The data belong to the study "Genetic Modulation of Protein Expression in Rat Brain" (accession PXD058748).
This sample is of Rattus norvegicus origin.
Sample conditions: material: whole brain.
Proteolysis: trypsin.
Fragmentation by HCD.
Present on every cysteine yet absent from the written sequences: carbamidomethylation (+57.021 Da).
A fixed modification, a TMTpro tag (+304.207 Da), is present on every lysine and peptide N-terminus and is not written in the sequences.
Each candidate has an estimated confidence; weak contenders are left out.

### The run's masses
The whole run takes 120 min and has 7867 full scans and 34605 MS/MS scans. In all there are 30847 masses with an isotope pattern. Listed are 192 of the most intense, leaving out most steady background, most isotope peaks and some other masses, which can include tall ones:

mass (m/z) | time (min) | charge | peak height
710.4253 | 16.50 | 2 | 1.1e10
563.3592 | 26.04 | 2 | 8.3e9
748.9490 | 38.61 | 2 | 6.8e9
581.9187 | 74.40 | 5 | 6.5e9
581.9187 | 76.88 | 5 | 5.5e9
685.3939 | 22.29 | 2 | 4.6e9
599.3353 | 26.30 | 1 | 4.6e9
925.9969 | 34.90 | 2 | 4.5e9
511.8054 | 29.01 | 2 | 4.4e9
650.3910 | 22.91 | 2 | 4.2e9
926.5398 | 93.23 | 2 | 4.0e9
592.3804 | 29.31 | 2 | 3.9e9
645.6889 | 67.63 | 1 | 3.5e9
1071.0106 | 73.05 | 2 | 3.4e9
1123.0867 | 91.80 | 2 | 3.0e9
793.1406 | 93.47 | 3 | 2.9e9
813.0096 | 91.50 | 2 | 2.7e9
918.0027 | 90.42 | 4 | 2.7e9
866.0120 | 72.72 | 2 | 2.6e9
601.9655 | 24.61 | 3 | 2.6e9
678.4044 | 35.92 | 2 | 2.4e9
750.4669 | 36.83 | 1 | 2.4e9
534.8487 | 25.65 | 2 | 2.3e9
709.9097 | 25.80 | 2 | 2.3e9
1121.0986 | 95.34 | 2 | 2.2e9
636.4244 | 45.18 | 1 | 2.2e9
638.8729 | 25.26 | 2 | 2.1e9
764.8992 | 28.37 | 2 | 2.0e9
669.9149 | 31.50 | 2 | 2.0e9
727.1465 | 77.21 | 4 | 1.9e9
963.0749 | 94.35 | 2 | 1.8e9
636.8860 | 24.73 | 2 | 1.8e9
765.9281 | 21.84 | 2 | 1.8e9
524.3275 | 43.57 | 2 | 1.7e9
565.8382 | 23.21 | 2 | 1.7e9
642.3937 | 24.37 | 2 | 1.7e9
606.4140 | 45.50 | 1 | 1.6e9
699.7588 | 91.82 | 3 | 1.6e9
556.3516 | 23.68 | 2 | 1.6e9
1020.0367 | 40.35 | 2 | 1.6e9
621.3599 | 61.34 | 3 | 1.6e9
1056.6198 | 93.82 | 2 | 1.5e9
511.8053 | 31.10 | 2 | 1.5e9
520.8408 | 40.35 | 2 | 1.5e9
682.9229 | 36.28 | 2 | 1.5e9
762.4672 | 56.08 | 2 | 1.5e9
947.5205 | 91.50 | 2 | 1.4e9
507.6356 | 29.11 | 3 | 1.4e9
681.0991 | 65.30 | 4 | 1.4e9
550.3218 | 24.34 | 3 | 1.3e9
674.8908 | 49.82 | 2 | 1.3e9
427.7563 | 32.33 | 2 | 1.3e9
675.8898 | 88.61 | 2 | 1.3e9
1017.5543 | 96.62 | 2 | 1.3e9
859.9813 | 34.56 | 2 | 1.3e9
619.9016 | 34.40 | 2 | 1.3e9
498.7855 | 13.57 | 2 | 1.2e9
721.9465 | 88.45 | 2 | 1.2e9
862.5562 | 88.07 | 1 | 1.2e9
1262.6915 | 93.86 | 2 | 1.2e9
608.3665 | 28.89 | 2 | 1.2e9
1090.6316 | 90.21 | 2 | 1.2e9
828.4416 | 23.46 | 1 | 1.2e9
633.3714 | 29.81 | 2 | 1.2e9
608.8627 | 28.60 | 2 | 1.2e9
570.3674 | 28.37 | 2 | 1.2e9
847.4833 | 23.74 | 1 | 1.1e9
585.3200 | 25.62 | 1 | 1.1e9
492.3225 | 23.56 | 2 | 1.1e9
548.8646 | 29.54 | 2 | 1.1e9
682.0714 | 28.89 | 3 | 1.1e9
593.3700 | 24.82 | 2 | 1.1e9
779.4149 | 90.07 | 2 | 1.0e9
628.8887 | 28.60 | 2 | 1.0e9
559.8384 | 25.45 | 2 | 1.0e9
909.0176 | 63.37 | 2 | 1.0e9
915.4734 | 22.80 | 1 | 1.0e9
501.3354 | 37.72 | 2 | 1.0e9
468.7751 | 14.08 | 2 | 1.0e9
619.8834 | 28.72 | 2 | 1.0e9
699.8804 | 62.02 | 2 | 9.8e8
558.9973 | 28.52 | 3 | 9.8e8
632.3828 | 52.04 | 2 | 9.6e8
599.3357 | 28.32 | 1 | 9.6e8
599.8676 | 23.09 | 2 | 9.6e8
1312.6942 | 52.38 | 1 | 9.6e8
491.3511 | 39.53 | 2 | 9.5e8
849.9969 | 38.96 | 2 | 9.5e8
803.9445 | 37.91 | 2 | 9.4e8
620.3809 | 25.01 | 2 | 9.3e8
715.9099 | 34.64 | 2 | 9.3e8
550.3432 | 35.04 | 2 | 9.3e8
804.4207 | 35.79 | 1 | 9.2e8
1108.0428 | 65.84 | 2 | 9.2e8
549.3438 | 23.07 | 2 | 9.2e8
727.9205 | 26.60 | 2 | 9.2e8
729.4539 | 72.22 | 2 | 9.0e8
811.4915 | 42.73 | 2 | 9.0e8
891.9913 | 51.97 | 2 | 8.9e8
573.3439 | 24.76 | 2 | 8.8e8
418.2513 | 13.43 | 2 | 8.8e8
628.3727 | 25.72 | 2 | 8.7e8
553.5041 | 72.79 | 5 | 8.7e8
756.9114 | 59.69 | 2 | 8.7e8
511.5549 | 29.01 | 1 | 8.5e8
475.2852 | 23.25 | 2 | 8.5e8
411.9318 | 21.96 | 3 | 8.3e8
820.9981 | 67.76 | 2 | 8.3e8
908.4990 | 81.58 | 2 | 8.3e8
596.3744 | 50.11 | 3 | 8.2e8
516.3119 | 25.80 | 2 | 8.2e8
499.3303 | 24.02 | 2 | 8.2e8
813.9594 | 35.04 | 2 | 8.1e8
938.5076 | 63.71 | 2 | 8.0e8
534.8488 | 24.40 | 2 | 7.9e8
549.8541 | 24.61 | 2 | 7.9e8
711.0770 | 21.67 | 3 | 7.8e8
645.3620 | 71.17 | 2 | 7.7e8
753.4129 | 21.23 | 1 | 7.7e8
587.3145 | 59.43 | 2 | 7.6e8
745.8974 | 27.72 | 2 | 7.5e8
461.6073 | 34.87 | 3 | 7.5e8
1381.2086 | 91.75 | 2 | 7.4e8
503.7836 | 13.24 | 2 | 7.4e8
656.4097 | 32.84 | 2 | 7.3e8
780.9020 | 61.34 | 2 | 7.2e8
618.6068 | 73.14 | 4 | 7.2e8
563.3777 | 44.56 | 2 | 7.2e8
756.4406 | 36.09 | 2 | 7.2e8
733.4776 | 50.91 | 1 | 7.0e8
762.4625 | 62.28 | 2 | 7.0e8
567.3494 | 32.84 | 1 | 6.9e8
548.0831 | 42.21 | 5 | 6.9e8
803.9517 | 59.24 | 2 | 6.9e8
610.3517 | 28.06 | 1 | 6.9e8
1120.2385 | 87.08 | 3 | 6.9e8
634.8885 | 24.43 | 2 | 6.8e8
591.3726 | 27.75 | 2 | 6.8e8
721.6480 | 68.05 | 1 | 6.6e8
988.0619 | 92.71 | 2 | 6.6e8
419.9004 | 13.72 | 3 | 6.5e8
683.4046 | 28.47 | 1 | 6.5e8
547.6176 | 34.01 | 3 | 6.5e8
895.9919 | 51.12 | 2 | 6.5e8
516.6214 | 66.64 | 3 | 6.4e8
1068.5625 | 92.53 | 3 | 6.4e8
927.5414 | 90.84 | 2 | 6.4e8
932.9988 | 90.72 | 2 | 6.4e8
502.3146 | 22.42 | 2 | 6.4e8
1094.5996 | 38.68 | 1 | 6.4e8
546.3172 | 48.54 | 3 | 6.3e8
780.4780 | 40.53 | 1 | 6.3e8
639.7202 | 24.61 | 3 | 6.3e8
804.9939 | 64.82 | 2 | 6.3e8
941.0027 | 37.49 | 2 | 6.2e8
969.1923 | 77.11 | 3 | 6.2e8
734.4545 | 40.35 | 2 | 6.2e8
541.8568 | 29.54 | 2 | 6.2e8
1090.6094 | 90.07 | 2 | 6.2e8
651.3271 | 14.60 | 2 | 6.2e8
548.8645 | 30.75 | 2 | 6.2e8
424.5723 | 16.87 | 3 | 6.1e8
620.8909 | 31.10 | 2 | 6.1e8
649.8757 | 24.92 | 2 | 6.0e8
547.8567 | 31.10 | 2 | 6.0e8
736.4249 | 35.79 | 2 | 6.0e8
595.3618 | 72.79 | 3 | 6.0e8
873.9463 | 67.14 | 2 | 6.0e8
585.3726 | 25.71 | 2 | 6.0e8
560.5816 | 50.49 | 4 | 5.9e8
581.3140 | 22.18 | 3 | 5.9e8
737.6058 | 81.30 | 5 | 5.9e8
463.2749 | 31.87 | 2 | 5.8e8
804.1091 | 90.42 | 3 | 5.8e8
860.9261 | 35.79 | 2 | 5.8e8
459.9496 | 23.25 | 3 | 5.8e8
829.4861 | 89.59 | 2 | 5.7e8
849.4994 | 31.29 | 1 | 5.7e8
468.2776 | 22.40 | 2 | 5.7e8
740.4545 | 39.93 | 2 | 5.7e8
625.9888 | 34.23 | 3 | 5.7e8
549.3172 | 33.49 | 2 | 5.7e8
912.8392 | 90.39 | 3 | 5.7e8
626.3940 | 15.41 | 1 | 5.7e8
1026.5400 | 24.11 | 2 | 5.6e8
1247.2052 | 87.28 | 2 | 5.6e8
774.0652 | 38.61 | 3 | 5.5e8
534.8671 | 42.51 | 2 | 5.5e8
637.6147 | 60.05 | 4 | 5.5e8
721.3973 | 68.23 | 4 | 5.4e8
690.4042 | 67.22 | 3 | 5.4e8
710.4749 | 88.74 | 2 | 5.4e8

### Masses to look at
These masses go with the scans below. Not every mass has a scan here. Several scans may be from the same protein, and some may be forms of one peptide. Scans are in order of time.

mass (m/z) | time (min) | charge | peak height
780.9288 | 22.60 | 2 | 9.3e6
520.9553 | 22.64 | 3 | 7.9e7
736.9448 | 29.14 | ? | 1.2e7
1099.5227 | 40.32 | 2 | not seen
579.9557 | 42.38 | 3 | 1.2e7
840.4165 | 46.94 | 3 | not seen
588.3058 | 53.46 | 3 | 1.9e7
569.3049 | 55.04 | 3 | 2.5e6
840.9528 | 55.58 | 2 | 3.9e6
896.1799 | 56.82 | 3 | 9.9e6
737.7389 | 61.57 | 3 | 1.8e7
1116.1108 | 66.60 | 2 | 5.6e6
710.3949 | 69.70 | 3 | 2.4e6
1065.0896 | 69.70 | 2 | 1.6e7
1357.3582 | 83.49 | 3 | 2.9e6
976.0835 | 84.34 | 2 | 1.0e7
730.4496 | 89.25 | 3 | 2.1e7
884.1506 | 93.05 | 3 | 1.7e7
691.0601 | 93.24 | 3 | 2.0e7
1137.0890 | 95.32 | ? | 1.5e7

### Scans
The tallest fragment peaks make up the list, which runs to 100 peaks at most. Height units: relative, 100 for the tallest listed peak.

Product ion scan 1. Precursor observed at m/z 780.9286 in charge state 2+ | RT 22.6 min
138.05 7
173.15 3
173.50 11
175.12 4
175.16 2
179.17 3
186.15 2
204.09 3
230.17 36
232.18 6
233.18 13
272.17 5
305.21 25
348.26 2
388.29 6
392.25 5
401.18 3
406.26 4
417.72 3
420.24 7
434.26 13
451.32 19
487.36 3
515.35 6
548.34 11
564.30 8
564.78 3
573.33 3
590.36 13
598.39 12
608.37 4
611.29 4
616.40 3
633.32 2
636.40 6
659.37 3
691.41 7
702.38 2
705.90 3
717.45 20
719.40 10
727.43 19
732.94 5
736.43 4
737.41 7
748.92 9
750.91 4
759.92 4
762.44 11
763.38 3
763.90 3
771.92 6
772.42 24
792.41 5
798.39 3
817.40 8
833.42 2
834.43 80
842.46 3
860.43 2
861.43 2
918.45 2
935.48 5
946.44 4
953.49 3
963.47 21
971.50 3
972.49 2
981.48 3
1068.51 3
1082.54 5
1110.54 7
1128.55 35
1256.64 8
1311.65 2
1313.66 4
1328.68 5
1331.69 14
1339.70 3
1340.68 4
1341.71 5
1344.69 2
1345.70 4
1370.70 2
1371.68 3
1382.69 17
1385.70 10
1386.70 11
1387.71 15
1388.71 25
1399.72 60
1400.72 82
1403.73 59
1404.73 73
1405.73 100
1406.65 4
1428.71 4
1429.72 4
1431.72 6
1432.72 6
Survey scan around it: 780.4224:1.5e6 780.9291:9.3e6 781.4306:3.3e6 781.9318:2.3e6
Labelled peaks: 305.21 cleaved tag, 401.18 RED internal, 406.26 a1, 417.72 b4++, 434.26 b1, 451.32 y1, 564.30 y6++, 573.33 b2-NH3, 590.36 b2, 598.39 y2, 691.41 a3, 702.38 b3-NH3, 719.40 b3, 727.43 y3, 771.92 p-H2O++, 772.42 p-NH3++, 817.40 b4-NH3, 834.43 b4, 842.46 y4, 935.48 a5, 946.44 b5-NH3, 953.49 y5-H2O, 963.47 b5, 971.50 y5, 1082.54 a6, 1110.54 b6
Ranked matches:
#1 EREDEFK, 98%

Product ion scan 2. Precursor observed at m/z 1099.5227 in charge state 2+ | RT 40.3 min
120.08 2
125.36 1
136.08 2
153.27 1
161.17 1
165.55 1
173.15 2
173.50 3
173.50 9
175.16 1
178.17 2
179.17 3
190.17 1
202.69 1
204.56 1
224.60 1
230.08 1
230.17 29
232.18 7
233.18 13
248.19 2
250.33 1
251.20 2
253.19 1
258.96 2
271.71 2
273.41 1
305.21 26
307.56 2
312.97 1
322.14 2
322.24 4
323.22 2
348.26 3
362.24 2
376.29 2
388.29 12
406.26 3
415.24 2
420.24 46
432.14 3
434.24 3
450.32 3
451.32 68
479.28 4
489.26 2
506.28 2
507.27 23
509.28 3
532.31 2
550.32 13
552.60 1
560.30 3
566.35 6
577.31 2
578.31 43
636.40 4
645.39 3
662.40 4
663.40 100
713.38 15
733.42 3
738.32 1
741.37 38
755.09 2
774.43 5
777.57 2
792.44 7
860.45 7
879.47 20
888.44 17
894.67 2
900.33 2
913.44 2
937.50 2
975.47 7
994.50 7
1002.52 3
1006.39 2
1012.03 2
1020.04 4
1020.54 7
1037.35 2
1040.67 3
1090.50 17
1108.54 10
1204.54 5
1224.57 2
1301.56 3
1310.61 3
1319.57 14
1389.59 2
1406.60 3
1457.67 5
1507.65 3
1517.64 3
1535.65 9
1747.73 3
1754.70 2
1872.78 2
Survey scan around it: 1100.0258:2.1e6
Labelled peaks: 120.08 immonium F, 136.08 immonium Y, 230.08 DN internal, 305.21 cleaved tag, 322.14 SAY internal, 420.24 b1, 432.14 SDND internal, 451.32 y1, 479.28 a2, 489.26 b2-H2O, 507.27 b2, 550.32 a3, 560.30 b3-H2O, 566.35 y2, 578.31 b3, 645.39 y3-H2O, 663.40 y3, 713.38 a4, 741.37 b4, 774.43 y4-H2O, 792.44 y4, 860.45 a5, 879.47 y5, 888.44 b5, 975.47 b6, 994.50 y6, 1090.50 b7, 1108.54 y7, 1204.54 b8, 1301.56 b9-H2O, 1310.61 y9, 1319.57 b9, 1389.59 b10-NH3, 1406.60 b10, 1457.67 y10, 1507.65 a11, 1517.64 b11-H2O, 1535.65 b11, 1747.73 b13
Ranked matches:
#1 DSAYFSDNDSEPDK, 99%

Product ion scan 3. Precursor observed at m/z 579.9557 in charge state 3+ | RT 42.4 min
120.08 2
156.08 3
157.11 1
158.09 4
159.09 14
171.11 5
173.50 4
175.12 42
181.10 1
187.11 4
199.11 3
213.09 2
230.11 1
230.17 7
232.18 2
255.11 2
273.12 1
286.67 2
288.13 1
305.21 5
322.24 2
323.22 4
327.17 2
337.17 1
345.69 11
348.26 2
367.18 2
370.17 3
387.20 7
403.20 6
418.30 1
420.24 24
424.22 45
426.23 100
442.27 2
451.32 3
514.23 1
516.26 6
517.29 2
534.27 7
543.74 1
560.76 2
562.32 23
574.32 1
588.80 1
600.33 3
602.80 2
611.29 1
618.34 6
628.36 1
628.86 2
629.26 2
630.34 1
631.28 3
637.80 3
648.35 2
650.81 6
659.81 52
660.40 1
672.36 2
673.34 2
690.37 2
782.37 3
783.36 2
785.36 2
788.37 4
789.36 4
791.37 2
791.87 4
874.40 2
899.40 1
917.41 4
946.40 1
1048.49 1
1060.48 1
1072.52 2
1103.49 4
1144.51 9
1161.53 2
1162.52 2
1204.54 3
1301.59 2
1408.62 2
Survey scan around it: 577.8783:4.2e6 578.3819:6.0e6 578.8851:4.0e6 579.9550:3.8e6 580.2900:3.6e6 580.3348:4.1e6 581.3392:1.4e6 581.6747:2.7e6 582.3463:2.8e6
Labelled peaks: 120.08 immonium F, 157.11 y1-H2O, 158.09 y1-NH3, 159.09 immonium W, 171.11 PT-CO internal, 175.12 y1, 181.10 PT-H2O internal, 199.11 PT internal, 213.09 PD internal, 273.12 y2-NH3, 288.13 TW internal, 305.21 cleaved tag, 337.17 y5-NH3++, 345.69 y5++, 370.17 y3-NH3, 387.20 y3, 403.20 y6++, 420.24 b1, 514.23 PTWE internal, 516.26 y4-H2O, 517.29 b2, 534.27 y4, 560.76 y8++, 600.33 b3-H2O, 602.80 b7++, 611.29 y9++, 618.34 b3, 629.26 PTWED internal, 650.81 y10-H2O++, 659.81 y10++, 672.36 y5-H2O, 673.34 y5-NH3, 690.37 y5, 782.37 b10++, 785.36 PTWEDR internal, 788.37 y6-NH3, 917.41 y7-NH3, 1048.49 b6, 1103.49 y8-NH3, 1204.54 y9-NH3, 1301.59 y10-NH3
Ranked matches:
#1 DPTWEDRFPDR, 99%

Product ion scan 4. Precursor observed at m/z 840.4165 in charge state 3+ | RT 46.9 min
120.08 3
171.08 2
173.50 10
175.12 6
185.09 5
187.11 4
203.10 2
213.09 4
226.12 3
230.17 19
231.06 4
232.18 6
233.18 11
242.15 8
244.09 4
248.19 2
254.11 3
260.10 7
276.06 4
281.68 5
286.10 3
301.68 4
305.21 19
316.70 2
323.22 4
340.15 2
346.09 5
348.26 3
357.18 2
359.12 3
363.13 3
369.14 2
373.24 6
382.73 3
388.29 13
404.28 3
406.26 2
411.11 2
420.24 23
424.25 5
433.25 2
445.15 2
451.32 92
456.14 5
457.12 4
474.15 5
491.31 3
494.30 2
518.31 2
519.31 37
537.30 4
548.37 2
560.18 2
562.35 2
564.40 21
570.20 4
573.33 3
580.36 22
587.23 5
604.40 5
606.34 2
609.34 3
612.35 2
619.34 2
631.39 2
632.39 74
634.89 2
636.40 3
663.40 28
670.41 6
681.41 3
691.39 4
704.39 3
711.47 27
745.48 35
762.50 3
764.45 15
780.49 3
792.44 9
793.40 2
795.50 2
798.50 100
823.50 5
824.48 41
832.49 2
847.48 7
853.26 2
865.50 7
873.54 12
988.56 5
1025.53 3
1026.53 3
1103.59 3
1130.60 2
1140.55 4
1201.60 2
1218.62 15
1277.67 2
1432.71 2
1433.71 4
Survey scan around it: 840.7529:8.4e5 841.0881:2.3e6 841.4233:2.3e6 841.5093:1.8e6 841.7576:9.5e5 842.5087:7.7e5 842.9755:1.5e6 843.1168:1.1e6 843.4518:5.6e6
Labelled peaks: 231.06 DD internal, 242.15 LQ internal, 244.09 QD internal, 281.68 y2-H2O++, 305.21 cleaved tag, 346.09 DDD internal, 357.18 LQD internal, 359.12 QDD internal, 420.24 b1, 445.15 DDDV internal, 451.32 y1, 474.15 QDDD internal, 491.31 a2, 519.31 b2, 562.35 y2-H2O, 580.36 y2, 604.40 a3, 632.39 b3, 663.40 y3-H2O, 681.41 y3, 745.48 b4, 873.54 b5, 988.56 b6, 1103.59 b7, 1201.60 b8-NH3, 1218.62 b8
Ranked matches:
#1 DVILQDDDVECTMTEK, 90%

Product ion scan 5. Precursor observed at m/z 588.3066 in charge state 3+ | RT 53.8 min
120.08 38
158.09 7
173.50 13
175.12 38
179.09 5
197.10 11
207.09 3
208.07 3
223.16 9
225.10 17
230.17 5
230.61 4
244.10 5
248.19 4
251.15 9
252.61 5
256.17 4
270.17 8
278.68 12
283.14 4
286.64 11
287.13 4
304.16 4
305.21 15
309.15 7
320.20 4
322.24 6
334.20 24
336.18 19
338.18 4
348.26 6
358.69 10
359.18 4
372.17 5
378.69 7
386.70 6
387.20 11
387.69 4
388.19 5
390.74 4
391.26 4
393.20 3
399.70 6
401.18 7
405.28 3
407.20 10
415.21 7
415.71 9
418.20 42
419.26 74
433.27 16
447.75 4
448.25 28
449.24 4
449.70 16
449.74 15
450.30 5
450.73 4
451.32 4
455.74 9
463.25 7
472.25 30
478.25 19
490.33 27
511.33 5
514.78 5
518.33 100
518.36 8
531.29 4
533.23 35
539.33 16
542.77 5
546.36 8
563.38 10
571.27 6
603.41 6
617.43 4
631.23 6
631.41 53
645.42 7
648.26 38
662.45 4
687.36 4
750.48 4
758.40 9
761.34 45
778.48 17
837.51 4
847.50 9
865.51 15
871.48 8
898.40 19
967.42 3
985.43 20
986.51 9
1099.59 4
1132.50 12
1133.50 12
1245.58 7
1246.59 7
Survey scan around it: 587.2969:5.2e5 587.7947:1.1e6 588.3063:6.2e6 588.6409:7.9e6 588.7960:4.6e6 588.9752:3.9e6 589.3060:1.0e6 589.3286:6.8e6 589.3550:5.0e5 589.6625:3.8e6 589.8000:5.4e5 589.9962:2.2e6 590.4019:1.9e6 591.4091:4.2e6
Labelled peaks: 120.08 immonium F, 158.09 y1-NH3, 175.12 y1, 197.10 SH-CO internal, 207.09 SH-H2O internal, 223.16 HL-CO internal, 225.10 SH internal, 251.15 HL internal, 287.13 y2-NH3, 304.16 y2, 305.21 cleaved tag, 338.18 SHL internal, 372.17 y6-H2O++, 391.26 a1, 401.18 y3-NH3, 418.20 y3, 419.26 b1, 449.70 y7++, 490.33 a2, 518.33 b2, 533.23 y4, 603.41 a3, 631.23 y5-NH3, 631.41 b3, 648.26 y5, 750.48 a4, 761.34 y6, 778.48 b4, 837.51 a5, 847.50 b5-H2O, 865.51 b5, 898.40 y7, 967.42 y8-H2O, 985.43 y8, 1132.50 y9, 1133.50 y9 13C, 1245.58 y10, 1246.59 y10 13C
Ranked matches:
#1 NVLFSHLDDNER, 99%

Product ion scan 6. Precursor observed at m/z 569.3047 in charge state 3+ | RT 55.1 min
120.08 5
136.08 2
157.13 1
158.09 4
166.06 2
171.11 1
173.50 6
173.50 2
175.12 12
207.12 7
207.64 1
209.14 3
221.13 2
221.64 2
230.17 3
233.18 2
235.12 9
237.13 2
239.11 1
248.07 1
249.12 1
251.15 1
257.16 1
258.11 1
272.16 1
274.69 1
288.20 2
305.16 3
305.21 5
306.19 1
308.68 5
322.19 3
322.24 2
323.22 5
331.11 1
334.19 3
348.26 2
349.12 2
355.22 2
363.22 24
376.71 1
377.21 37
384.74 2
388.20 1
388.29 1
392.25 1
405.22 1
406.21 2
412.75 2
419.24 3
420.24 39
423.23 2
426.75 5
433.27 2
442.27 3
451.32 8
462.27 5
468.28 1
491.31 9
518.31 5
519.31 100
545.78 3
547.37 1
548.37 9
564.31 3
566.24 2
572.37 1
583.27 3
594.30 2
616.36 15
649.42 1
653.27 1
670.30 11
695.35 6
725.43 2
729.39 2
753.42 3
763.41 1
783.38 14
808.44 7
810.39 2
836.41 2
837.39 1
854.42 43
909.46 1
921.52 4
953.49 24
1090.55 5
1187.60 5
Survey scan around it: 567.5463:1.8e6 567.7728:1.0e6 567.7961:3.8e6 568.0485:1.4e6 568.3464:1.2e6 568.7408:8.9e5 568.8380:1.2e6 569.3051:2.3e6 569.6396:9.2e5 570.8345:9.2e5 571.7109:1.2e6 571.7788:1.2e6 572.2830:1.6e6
Labelled peaks: 120.08 immonium F, 158.09 y1-NH3, 171.11 VA internal, 175.12 y1, 207.12 PH-CO internal, 209.14 HV-CO internal, 221.13 TF-CO internal, 235.12 PH internal, 237.13 HV internal, 248.07 SC internal, 249.12 TF internal, 272.16 ALS internal, 305.16 y2-NH3, 305.21 cleaved tag, 322.19 y2, 331.11 SCT-H2O internal, 334.19 VPH internal, 349.12 SCT internal, 377.21 b4++, 392.25 a1, 405.22 y3-H2O, 406.21 y3-NH3, 420.24 b1, 423.23 y3, 426.75 b5++, 462.27 b6++, 491.31 a2, 518.31 PHVAL internal, 519.31 b2, 545.78 y9++, 566.24 y4-NH3, 583.27 y4, 594.30 y10++, 616.36 b3, 653.27 y5-NH3, 670.30 y5, 725.43 a4, 753.42 b4, 783.38 y6, 836.41 y7-H2O, 837.39 y7-NH3, 854.42 y7, 953.49 y8, 1090.55 y9, 1187.60 y10
Ranked matches:
#1 DVPHVALSCTFR, 99%

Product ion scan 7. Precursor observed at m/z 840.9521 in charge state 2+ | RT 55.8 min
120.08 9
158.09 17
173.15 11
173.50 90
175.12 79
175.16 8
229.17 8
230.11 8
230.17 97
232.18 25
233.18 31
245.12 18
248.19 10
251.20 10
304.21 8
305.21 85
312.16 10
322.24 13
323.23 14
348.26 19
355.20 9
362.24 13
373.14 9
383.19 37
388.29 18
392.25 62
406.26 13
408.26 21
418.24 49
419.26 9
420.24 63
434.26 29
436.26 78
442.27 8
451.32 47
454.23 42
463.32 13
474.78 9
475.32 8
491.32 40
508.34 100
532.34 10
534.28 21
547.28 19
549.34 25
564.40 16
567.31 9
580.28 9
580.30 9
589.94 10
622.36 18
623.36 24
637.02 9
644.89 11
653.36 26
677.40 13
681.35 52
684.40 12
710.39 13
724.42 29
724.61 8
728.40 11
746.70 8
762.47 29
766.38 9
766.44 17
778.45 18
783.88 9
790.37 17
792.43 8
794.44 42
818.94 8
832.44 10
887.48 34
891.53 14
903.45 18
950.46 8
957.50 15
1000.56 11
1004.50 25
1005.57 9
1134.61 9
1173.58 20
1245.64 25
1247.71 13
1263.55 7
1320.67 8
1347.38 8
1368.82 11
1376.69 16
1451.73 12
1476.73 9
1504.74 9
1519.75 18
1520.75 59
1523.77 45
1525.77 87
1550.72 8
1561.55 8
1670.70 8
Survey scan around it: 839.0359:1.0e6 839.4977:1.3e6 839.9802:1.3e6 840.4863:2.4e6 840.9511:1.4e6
Labelled peaks: 158.09 y1-NH3, 175.12 y1, 245.12 y2-NH3, 305.21 cleaved tag, 373.14 GGEE internal, 408.26 a1, 418.24 y4, 436.26 b1, 547.28 y5, 549.34 b2, 677.40 b3, 778.45 b4, 790.37 y8, 832.44 p-NH3++, 891.53 b5, 903.45 y9, 1004.50 y10, 1005.57 b7, 1134.61 b8, 1245.64 y12, 1320.67 b10
Ranked matches:
#1 MLQTLGGEEGVSR, 99%

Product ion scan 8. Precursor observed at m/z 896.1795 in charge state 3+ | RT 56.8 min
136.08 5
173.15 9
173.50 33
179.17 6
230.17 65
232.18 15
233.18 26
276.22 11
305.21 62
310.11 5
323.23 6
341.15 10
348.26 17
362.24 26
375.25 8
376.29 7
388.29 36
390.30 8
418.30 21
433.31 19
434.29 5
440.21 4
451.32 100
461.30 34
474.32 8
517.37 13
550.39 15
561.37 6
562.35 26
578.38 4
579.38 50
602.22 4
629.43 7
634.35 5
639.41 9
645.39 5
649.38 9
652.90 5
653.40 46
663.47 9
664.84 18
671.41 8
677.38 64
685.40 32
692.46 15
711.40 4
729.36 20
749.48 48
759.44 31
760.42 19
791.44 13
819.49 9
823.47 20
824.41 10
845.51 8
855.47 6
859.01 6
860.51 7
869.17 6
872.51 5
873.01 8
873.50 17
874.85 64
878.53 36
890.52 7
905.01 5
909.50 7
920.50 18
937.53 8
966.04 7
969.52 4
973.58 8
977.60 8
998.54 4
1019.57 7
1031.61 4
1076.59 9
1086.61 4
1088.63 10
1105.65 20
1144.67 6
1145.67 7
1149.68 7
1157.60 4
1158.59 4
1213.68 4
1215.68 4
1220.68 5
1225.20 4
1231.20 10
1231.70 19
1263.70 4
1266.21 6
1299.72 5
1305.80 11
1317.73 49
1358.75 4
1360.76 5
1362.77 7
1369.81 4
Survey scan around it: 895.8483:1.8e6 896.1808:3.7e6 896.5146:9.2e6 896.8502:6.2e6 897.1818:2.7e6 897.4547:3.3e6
Labelled peaks: 305.21 cleaved tag, 341.15 PDQ internal, 362.24 b1, 375.25 y4++, 433.31 a2, 434.29 y1-NH3, 440.21 PDQV internal, 451.32 y1, 461.30 b2, 561.37 y2-H2O, 562.35 b3, 579.38 y2, 645.39 KPD internal, 649.38 a4, 677.38 b4, 685.40 b7++, 692.46 y3, 749.48 y4, 760.42 b5-CH4SO, 791.44 b9++, 824.41 b5, 855.47 b10++, 860.51 y5-H2O, 873.50 b6-CH4SO, 874.85 p-CH4SO+++, 878.53 y5, 905.01 b11++, 969.52 b12++, 977.60 y6, 1088.63 y7-NH3, 1105.65 y7, 1220.68 y8, 1299.72 y9-H2O, 1305.80 b7-CH4SO, 1317.73 y9, 1369.81 b7
Ranked matches:
#1 GVTDM[Oxidation]IKPDQVEGIQK, 99%

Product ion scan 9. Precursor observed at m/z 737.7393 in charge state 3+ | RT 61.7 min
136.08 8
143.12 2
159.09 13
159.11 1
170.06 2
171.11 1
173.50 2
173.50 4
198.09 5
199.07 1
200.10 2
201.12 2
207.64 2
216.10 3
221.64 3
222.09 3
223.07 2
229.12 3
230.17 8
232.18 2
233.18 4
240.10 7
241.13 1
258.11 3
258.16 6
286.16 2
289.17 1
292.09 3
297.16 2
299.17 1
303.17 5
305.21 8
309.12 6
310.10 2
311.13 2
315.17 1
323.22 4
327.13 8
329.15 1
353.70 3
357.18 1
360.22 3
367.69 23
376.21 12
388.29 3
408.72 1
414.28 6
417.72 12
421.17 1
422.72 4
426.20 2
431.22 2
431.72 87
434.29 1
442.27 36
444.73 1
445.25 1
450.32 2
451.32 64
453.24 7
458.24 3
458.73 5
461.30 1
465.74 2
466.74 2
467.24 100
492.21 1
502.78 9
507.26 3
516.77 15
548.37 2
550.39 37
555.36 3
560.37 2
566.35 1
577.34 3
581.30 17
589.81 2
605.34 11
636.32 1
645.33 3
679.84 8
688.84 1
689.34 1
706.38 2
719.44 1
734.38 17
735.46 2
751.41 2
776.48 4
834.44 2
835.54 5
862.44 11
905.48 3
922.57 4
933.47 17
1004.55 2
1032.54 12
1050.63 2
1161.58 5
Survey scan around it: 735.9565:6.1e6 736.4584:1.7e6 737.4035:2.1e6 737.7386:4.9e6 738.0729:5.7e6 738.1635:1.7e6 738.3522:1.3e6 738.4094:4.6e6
Labelled peaks: 136.08 immonium Y, 143.12 AV-CO internal, 159.09 immonium W, 171.11 AV internal, 198.09 QS-H2O internal, 200.10 QA internal, 201.12 VE-CO internal, 216.10 QS internal, 221.64 b1++, 229.12 VE internal, 240.10 EQ-H2O internal, 258.11 EQ internal, 258.16 VW-CO internal, 286.16 VW internal, 297.16 QSV-H2O internal, 299.17 QAV internal, 303.17 b2++, 305.21 cleaved tag, 311.13 EQA-H2O internal, 315.17 QSV internal, 329.15 EQA internal, 357.18 VEQ internal, 360.22 y3-NH3++, 367.69 b3++, 414.28 a1, 421.17 YEQ internal, 422.72 b4-H2O++, 431.72 b4++, 434.29 y1-NH3, 442.27 b1, 451.32 y1, 458.24 b5-H2O++, 458.73 b5-NH3++, 467.24 b5++, 492.21 YEQA internal, 516.77 b6++, 550.39 y2, 577.34 a2, 581.30 b7++, 605.34 b2, 636.32 b8-H2O++, 645.33 b8++, 679.84 b9-H2O++, 688.84 b9++, 689.34 b9++ 13C, 706.38 a3, 719.44 y3-NH3, 734.38 b3, 834.44 a4, 835.54 y4, 862.44 b4, 905.48 a5, 922.57 y5, 933.47 b5, 1004.55 a6, 1032.54 b6, 1050.63 y6, 1161.58 b7
Ranked matches:
#1 HYEQAVEQSVWVK, 99%

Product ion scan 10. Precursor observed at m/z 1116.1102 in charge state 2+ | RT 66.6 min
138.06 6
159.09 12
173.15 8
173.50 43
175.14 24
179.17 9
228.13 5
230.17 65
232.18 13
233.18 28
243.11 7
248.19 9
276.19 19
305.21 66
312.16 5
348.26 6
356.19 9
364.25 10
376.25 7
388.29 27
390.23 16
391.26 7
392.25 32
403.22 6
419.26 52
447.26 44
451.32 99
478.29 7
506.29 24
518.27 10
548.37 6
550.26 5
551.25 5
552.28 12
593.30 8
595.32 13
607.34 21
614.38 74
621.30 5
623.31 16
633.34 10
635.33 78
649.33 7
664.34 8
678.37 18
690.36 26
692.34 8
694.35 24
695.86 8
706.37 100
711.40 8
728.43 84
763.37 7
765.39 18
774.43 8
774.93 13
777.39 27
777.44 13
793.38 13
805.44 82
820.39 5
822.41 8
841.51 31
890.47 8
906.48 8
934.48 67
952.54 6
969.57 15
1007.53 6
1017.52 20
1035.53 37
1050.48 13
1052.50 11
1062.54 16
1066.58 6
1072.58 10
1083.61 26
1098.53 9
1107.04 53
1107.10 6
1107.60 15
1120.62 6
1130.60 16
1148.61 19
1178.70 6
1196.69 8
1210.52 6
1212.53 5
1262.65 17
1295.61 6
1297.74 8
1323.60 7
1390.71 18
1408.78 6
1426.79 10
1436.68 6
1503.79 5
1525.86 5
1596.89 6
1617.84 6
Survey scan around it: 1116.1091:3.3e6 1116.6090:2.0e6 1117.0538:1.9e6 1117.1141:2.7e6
Labelled peaks: 228.13 LN internal, 243.11 NQ internal, 305.21 cleaved tag, 356.19 LNQ internal, 391.26 a1, 419.26 b1, 451.32 y1, 478.29 a2, 506.29 b2, 607.34 a3, 614.38 y2, 635.33 b3, 678.37 a4, 706.37 b4, 711.40 y3-NH3, 728.43 y3, 777.44 a5, 805.44 b5, 841.51 y4, 906.48 a6, 934.48 b6, 952.54 y5-NH3, 969.57 y5, 1007.53 a7, 1017.52 b7-H2O, 1035.53 b7, 1066.58 y6-NH3, 1083.61 y6, 1107.10 p-H2O++, 1107.60 p-NH3++, 1120.62 a8, 1130.60 b8-H2O, 1148.61 b8, 1196.69 y7, 1262.65 b9, 1297.74 y8, 1390.71 b10, 1408.78 y9-H2O, 1426.79 y9, 1503.79 b11, 1525.86 y10, 1596.89 y11, 1617.84 b12
Ranked matches:
#1 NSEAVETLNQLNYK, 99%

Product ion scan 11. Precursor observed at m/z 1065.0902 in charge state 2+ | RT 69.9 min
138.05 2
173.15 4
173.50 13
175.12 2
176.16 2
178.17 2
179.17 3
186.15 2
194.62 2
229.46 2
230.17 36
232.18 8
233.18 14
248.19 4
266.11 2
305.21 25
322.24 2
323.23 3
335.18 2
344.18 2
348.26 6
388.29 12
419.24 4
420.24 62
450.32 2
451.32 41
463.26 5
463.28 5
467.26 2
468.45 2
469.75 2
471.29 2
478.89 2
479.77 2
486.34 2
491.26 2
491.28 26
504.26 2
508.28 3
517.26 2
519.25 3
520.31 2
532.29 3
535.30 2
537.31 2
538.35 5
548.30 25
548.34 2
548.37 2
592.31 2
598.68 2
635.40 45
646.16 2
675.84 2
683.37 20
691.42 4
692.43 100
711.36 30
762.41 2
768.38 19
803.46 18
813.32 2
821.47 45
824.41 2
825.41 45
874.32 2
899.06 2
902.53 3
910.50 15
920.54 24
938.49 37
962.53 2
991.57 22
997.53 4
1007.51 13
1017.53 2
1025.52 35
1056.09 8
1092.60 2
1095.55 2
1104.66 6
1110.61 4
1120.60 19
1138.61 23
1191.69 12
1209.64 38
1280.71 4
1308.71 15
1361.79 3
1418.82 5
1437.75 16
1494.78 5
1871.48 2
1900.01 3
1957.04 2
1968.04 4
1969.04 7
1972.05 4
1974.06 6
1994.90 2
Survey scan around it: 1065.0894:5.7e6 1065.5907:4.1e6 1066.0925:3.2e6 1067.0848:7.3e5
Labelled peaks: 305.21 cleaved tag, 420.24 b1, 451.32 y1, 463.28 a2, 491.28 b2, 520.31 a3, 538.35 y2, 548.30 b3, 635.40 y3, 683.37 a4, 692.43 y4, 711.36 b4, 768.38 b5, 803.46 y5-H2O, 821.47 y5, 825.41 b6, 902.53 y6-H2O, 910.50 a7, 920.54 y6, 938.49 b7, 991.57 y7, 997.53 a8, 1007.51 b8-H2O, 1025.52 b8, 1056.09 p-H2O++, 1104.66 y8, 1110.61 a9, 1120.60 b9-H2O, 1138.61 b9, 1191.69 y9, 1209.64 b10, 1280.71 a11, 1308.71 b11, 1361.79 y11, 1418.82 y12, 1437.75 b12, 1494.78 b13
Ranked matches:
#1 DAGYGGISLAVEGPSK, 99%

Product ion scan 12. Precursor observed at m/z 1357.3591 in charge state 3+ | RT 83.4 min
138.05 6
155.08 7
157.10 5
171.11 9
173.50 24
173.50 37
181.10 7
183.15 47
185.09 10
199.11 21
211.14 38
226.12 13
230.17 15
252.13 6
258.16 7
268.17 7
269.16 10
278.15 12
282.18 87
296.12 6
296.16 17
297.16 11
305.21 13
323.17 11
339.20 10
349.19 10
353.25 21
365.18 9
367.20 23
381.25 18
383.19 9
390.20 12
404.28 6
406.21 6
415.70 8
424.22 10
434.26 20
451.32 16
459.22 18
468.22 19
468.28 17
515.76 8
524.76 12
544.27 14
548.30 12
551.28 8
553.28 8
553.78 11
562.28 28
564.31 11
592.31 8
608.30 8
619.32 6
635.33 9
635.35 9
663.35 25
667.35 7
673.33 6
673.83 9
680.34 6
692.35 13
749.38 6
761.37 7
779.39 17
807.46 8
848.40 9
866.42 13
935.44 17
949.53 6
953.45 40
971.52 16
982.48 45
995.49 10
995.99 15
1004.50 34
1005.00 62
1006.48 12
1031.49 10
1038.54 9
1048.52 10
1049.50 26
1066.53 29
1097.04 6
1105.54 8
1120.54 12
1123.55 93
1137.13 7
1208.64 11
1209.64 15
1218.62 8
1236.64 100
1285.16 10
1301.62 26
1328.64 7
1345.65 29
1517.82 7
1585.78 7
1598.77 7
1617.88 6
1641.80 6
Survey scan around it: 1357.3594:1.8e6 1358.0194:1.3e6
Labelled peaks: 226.12 AGP internal, 258.16 y2-H2O, 268.17 GIP internal, 278.15 PTP-H2O internal, 282.18 PIA internal, 296.16 PTP internal, 297.16 AGPA internal, 305.21 cleaved tag, 367.20 PPTA internal, 381.25 IGIP internal, 383.19 PTPS internal, 424.22 PPTAG internal, 434.26 b1, 548.30 b2, 551.28 PSPPTA internal, 635.33 b3, 680.34 y6-CH4SO, 692.35 b4, 761.37 b5-H2O, 779.39 b5, 848.40 b6-H2O, 866.42 b6, 935.44 b7-H2O, 953.45 b7, 1038.54 a8, 1048.52 b8-H2O, 1049.50 b8-NH3, 1066.53 b8, 1105.54 b9-H2O, 1120.54 y11-CH4SO, 1123.55 b9, 1208.64 a10, 1209.64 a10 13C, 1218.62 b10-H2O, 1236.64 b10, 1345.65 y14-CH4SO, 1517.82 b13, 1641.80 y18-CH4SO
Ranked matches:
#1 ENSGSSSIGIPIAVPTPSPPTAGPAAPGAAPGSQYGTM[Oxidation]TR, 90%

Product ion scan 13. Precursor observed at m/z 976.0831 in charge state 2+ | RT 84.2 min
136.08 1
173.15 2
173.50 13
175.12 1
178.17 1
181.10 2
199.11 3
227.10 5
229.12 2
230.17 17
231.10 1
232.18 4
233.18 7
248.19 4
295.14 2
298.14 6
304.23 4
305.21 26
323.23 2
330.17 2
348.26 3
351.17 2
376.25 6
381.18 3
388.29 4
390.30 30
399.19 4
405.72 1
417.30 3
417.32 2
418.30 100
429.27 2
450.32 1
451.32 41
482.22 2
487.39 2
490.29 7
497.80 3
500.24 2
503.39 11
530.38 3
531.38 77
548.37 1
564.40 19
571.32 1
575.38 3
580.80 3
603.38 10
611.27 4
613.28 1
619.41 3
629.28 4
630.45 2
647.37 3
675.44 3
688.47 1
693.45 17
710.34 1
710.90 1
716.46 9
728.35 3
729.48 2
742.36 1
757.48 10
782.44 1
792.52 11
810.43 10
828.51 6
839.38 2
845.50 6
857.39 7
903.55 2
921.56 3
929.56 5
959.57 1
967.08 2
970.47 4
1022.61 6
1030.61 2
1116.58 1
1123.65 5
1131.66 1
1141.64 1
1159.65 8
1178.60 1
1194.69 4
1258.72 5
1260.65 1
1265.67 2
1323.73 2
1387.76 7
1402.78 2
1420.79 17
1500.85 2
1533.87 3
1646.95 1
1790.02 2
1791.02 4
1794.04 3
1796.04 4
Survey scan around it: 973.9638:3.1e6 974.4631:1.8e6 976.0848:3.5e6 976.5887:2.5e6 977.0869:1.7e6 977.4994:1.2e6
Labelled peaks: 199.11 PE-CO internal, 227.10 PE internal, 229.12 EV internal, 231.10 TE internal, 298.14 PEA internal, 305.21 cleaved tag, 330.17 TEV internal, 390.30 a1, 399.19 PEAT internal, 418.30 b1, 451.32 y1, 500.24 PEATT internal, 503.39 a2, 531.38 b2, 564.40 y2, 629.28 PEATTE internal, 675.44 y3-H2O, 693.45 y3, 710.90 y10++, 729.48 a4, 757.48 b4, 792.52 y4, 828.51 b5, 903.55 y5-H2O, 921.56 y5, 929.56 b6, 967.08 p-H2O++, 1022.61 y6, 1030.61 b7, 1123.65 y7, 1131.66 a8, 1141.64 b8-H2O, 1159.65 b8, 1194.69 y8, 1258.72 b9, 1323.73 y9, 1387.76 b10, 1402.78 y10-H2O, 1420.79 y10, 1500.85 b11, 1533.87 y11
Ranked matches:
#1 LLPEATTEVEIK, 99%

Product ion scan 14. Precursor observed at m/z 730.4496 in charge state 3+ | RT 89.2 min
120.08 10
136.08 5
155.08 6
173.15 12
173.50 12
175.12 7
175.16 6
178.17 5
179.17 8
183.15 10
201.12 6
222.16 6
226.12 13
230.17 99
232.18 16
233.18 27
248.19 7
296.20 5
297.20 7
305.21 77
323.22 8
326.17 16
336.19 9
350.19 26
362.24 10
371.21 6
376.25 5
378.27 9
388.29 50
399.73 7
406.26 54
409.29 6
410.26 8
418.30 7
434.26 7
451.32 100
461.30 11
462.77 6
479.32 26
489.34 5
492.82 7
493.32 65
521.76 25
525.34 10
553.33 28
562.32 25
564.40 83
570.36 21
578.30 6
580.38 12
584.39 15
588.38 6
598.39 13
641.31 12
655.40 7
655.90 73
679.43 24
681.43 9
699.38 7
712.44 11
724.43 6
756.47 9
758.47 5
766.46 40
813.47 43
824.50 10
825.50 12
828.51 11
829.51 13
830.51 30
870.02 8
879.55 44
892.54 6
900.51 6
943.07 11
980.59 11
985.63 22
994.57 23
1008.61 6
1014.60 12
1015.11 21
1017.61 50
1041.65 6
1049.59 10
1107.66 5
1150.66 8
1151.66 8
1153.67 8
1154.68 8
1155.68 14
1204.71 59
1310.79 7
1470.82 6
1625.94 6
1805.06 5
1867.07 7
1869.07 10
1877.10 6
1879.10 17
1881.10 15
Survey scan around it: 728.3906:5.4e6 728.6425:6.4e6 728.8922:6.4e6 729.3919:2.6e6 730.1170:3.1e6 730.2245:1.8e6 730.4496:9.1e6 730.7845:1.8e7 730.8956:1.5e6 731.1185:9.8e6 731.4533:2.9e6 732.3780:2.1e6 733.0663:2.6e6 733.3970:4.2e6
Labelled peaks: 120.08 immonium F, 201.12 LS internal, 305.21 cleaved tag, 326.17 PID internal, 378.27 a1, 406.26 b1, 451.32 y1, 493.32 b3++, 525.34 a2, 553.33 b2, 564.40 y2, 580.38 FK internal, 598.39 b5++, 641.31 PIDLSD internal, 655.90 b6++, 679.43 y3, 712.44 b7++, 758.47 KPID internal, 766.46 y4, 813.47 b9++, 870.02 b10++, 879.55 y5, 892.54 y10++, 985.63 b3, 994.57 y6, 1107.66 y7, 1204.71 y8, 1310.79 b6, 1625.94 b9
Ranked matches:
#1 TFKPIDLSDLK, 99%

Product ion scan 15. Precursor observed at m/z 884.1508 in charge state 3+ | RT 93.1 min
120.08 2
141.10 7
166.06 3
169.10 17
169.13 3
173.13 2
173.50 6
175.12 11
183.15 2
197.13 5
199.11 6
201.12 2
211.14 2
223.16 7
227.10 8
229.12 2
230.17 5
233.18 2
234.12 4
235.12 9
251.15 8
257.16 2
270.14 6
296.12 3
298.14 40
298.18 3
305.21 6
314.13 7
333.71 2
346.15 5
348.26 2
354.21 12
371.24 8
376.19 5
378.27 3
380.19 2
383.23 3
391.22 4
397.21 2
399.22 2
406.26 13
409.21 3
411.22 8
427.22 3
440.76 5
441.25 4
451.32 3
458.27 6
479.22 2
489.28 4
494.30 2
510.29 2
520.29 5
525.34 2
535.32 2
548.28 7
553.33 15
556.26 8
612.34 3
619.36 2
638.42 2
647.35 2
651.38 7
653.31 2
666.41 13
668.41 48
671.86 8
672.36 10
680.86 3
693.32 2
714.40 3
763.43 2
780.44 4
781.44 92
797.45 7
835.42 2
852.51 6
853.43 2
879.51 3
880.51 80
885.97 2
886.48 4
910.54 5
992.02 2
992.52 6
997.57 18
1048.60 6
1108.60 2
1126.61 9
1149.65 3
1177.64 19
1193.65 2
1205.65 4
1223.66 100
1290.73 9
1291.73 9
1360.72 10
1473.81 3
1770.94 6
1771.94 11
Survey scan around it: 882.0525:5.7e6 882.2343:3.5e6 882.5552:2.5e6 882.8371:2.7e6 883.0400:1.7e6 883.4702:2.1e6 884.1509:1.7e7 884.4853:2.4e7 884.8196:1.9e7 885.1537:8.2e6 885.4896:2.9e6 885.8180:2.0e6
Labelled peaks: 120.08 immonium F, 141.10 PA-CO internal, 169.10 PA internal, 169.13 VP-CO internal, 173.13 SL-CO internal, 175.12 y1, 183.15 PL-CO internal, 197.13 VP internal, 199.11 PE-CO internal, 201.12 SL internal, 211.14 PL internal, 223.16 LH-CO internal, 227.10 PE internal, 229.12 LD internal, 235.12 HP internal, 251.15 LH internal, 257.16 y2-NH3, 296.12 PES-H2O internal, 298.14 PAE internal, 298.18 PLS internal, 305.21 cleaved tag, 314.13 PES internal, 354.21 y3-NH3, 371.24 y3, 376.19 FLD internal, 378.27 a1, 380.19 ELH internal, 397.21 VPAE internal, 406.26 b1, 411.22 PAEL internal, 427.22 PESL internal, 441.25 y4-NH3, 458.27 y4, 494.30 PLSPV internal, 525.34 a2, 535.32 b2-H2O, 548.28 PAELH internal, 553.33 b2, 556.26 PESLE internal, 612.34 y11++, 638.42 a3, 651.38 y6-NH3, 653.31 PESLEP internal, 666.41 b3, 668.41 y6, 671.86 y12-H2O++, 672.36 y12-H2O++ 13C, 680.86 y12++, 714.40 b10++, 763.43 b4-H2O, 781.44 b4, 797.45 y7, 852.51 a5, 880.51 b5, 885.97 y16++, 910.54 y8, 992.02 b15++, 997.57 y9, 1048.60 b7, 1108.60 y10-H2O, 1126.61 y10, 1149.65 a8, 1177.64 b8, 1205.65 y11-H2O, 1223.66 y11, 1290.73 b9, 1291.73 b9 13C, 1360.72 y12, 1473.81 y13, 1770.94 y16, 1771.94 y16 13C
Ranked matches:
#1 TFLDVPAELHPESLEPLSPVR, 99%

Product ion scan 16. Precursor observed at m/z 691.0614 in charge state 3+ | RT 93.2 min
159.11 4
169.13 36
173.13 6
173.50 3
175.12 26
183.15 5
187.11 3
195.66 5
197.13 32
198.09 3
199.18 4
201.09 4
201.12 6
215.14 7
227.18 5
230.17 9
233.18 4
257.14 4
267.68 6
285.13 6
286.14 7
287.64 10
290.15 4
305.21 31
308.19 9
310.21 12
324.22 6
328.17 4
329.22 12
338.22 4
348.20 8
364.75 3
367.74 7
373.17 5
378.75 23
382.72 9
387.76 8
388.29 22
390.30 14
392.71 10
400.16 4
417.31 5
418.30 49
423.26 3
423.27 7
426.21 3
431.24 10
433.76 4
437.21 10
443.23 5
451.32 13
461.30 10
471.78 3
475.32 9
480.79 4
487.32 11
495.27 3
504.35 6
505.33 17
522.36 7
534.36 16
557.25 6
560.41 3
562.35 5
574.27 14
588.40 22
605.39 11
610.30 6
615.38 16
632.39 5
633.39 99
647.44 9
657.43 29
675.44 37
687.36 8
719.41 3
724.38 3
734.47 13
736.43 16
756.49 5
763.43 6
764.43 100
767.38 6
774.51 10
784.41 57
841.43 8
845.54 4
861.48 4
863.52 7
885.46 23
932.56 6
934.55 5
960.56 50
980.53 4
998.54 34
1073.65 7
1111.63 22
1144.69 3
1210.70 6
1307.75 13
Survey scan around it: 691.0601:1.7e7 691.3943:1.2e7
Labelled peaks: 169.13 PV-CO internal, 175.12 y1, 197.13 PV internal, 199.18 IL-CO internal, 215.14 LT internal, 227.18 IL internal, 257.14 HF-CO internal, 285.13 HF internal, 287.64 y4++, 290.15 y2, 305.21 cleaved tag, 310.21 PVI internal, 328.17 MPV internal, 348.20 PLH internal, 390.30 a1, 392.71 y6++, 400.16 HFD internal, 418.30 b1, 437.21 y3, 443.23 y7++, 487.32 b2-H2O, 495.27 PLHF internal, 505.33 b2, 557.25 y4-NH3, 574.27 y4, 605.39 a3, 610.30 PLHFD internal, 615.38 b3-H2O, 633.39 b3, 687.36 y5, 736.43 a4, 764.43 b4, 767.38 y6-NH3, 784.41 y6, 861.48 b5, 885.46 y7, 980.53 y8-H2O, 998.54 y8, 1111.63 y9, 1210.70 y10, 1307.75 y11
Ranked matches:
#1 ISQMPVILTPLHFDR, 99%

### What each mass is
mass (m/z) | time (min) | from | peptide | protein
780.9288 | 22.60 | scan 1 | EREDEFK | Mitochondrial fission regulator (Q7TP73)
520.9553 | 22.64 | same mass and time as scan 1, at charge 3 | EREDEFK | Mitochondrial fission regulator (Q7TP73)
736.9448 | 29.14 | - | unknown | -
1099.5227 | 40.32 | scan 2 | DSAYFSDNDSEPDK | Lmtk2
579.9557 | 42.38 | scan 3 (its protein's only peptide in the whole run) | DPTWEDRFPDR | Retsat (rests on one peptide)
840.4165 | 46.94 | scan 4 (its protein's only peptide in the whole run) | DVILQDDDVECTMTEK | Prkch (rests on one peptide)
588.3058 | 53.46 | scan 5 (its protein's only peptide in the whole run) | NVLFSHLDDNER | Prkar1a (or a close relative) (rests on one peptide)
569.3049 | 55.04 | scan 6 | DVPHVALSCTFR | Clcn2
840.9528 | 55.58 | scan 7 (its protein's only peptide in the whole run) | MLQTLGGEEGVSR | Gtf3c5 (rests on one peptide)
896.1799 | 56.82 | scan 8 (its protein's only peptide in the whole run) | GVTDM[Oxidation]IKPDQVEGIQK | Ktn1 (rests on one peptide)
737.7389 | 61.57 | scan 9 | HYEQAVEQSVWVK | Tecpr1
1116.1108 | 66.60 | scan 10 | NSEAVETLNQLNYK | Lmtk2
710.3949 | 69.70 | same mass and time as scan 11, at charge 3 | DAGYGGISLAVEGPSK | Flnb
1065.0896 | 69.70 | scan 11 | DAGYGGISLAVEGPSK | Flnb
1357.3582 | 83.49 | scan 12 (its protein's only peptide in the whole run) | ENSGSSSIGIPIAVPTPSPPTAGPAAPGAAPGSQYGTM[Oxidation]TR | Abi1 (rests on one peptide)
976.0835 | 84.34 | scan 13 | LLPEATTEVEIK | Scn8a
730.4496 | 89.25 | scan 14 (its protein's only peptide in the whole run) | TFKPIDLSDLK | Mcrip1 (rests on one peptide)
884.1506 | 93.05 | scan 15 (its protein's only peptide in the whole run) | TFLDVPAELHPESLEPLSPVR | Ppp1r3g (rests on one peptide)
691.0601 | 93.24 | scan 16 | ISQMPVILTPLHFDR | Gmps
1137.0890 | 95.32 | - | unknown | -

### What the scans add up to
- Scans 2 and 10: 2 peptides of Serine/threonine-protein kinase LMTK2 (Lmtk2, D3ZBH5). These scans cover residues 921-934 and 1080-1093 of its 1631 residues.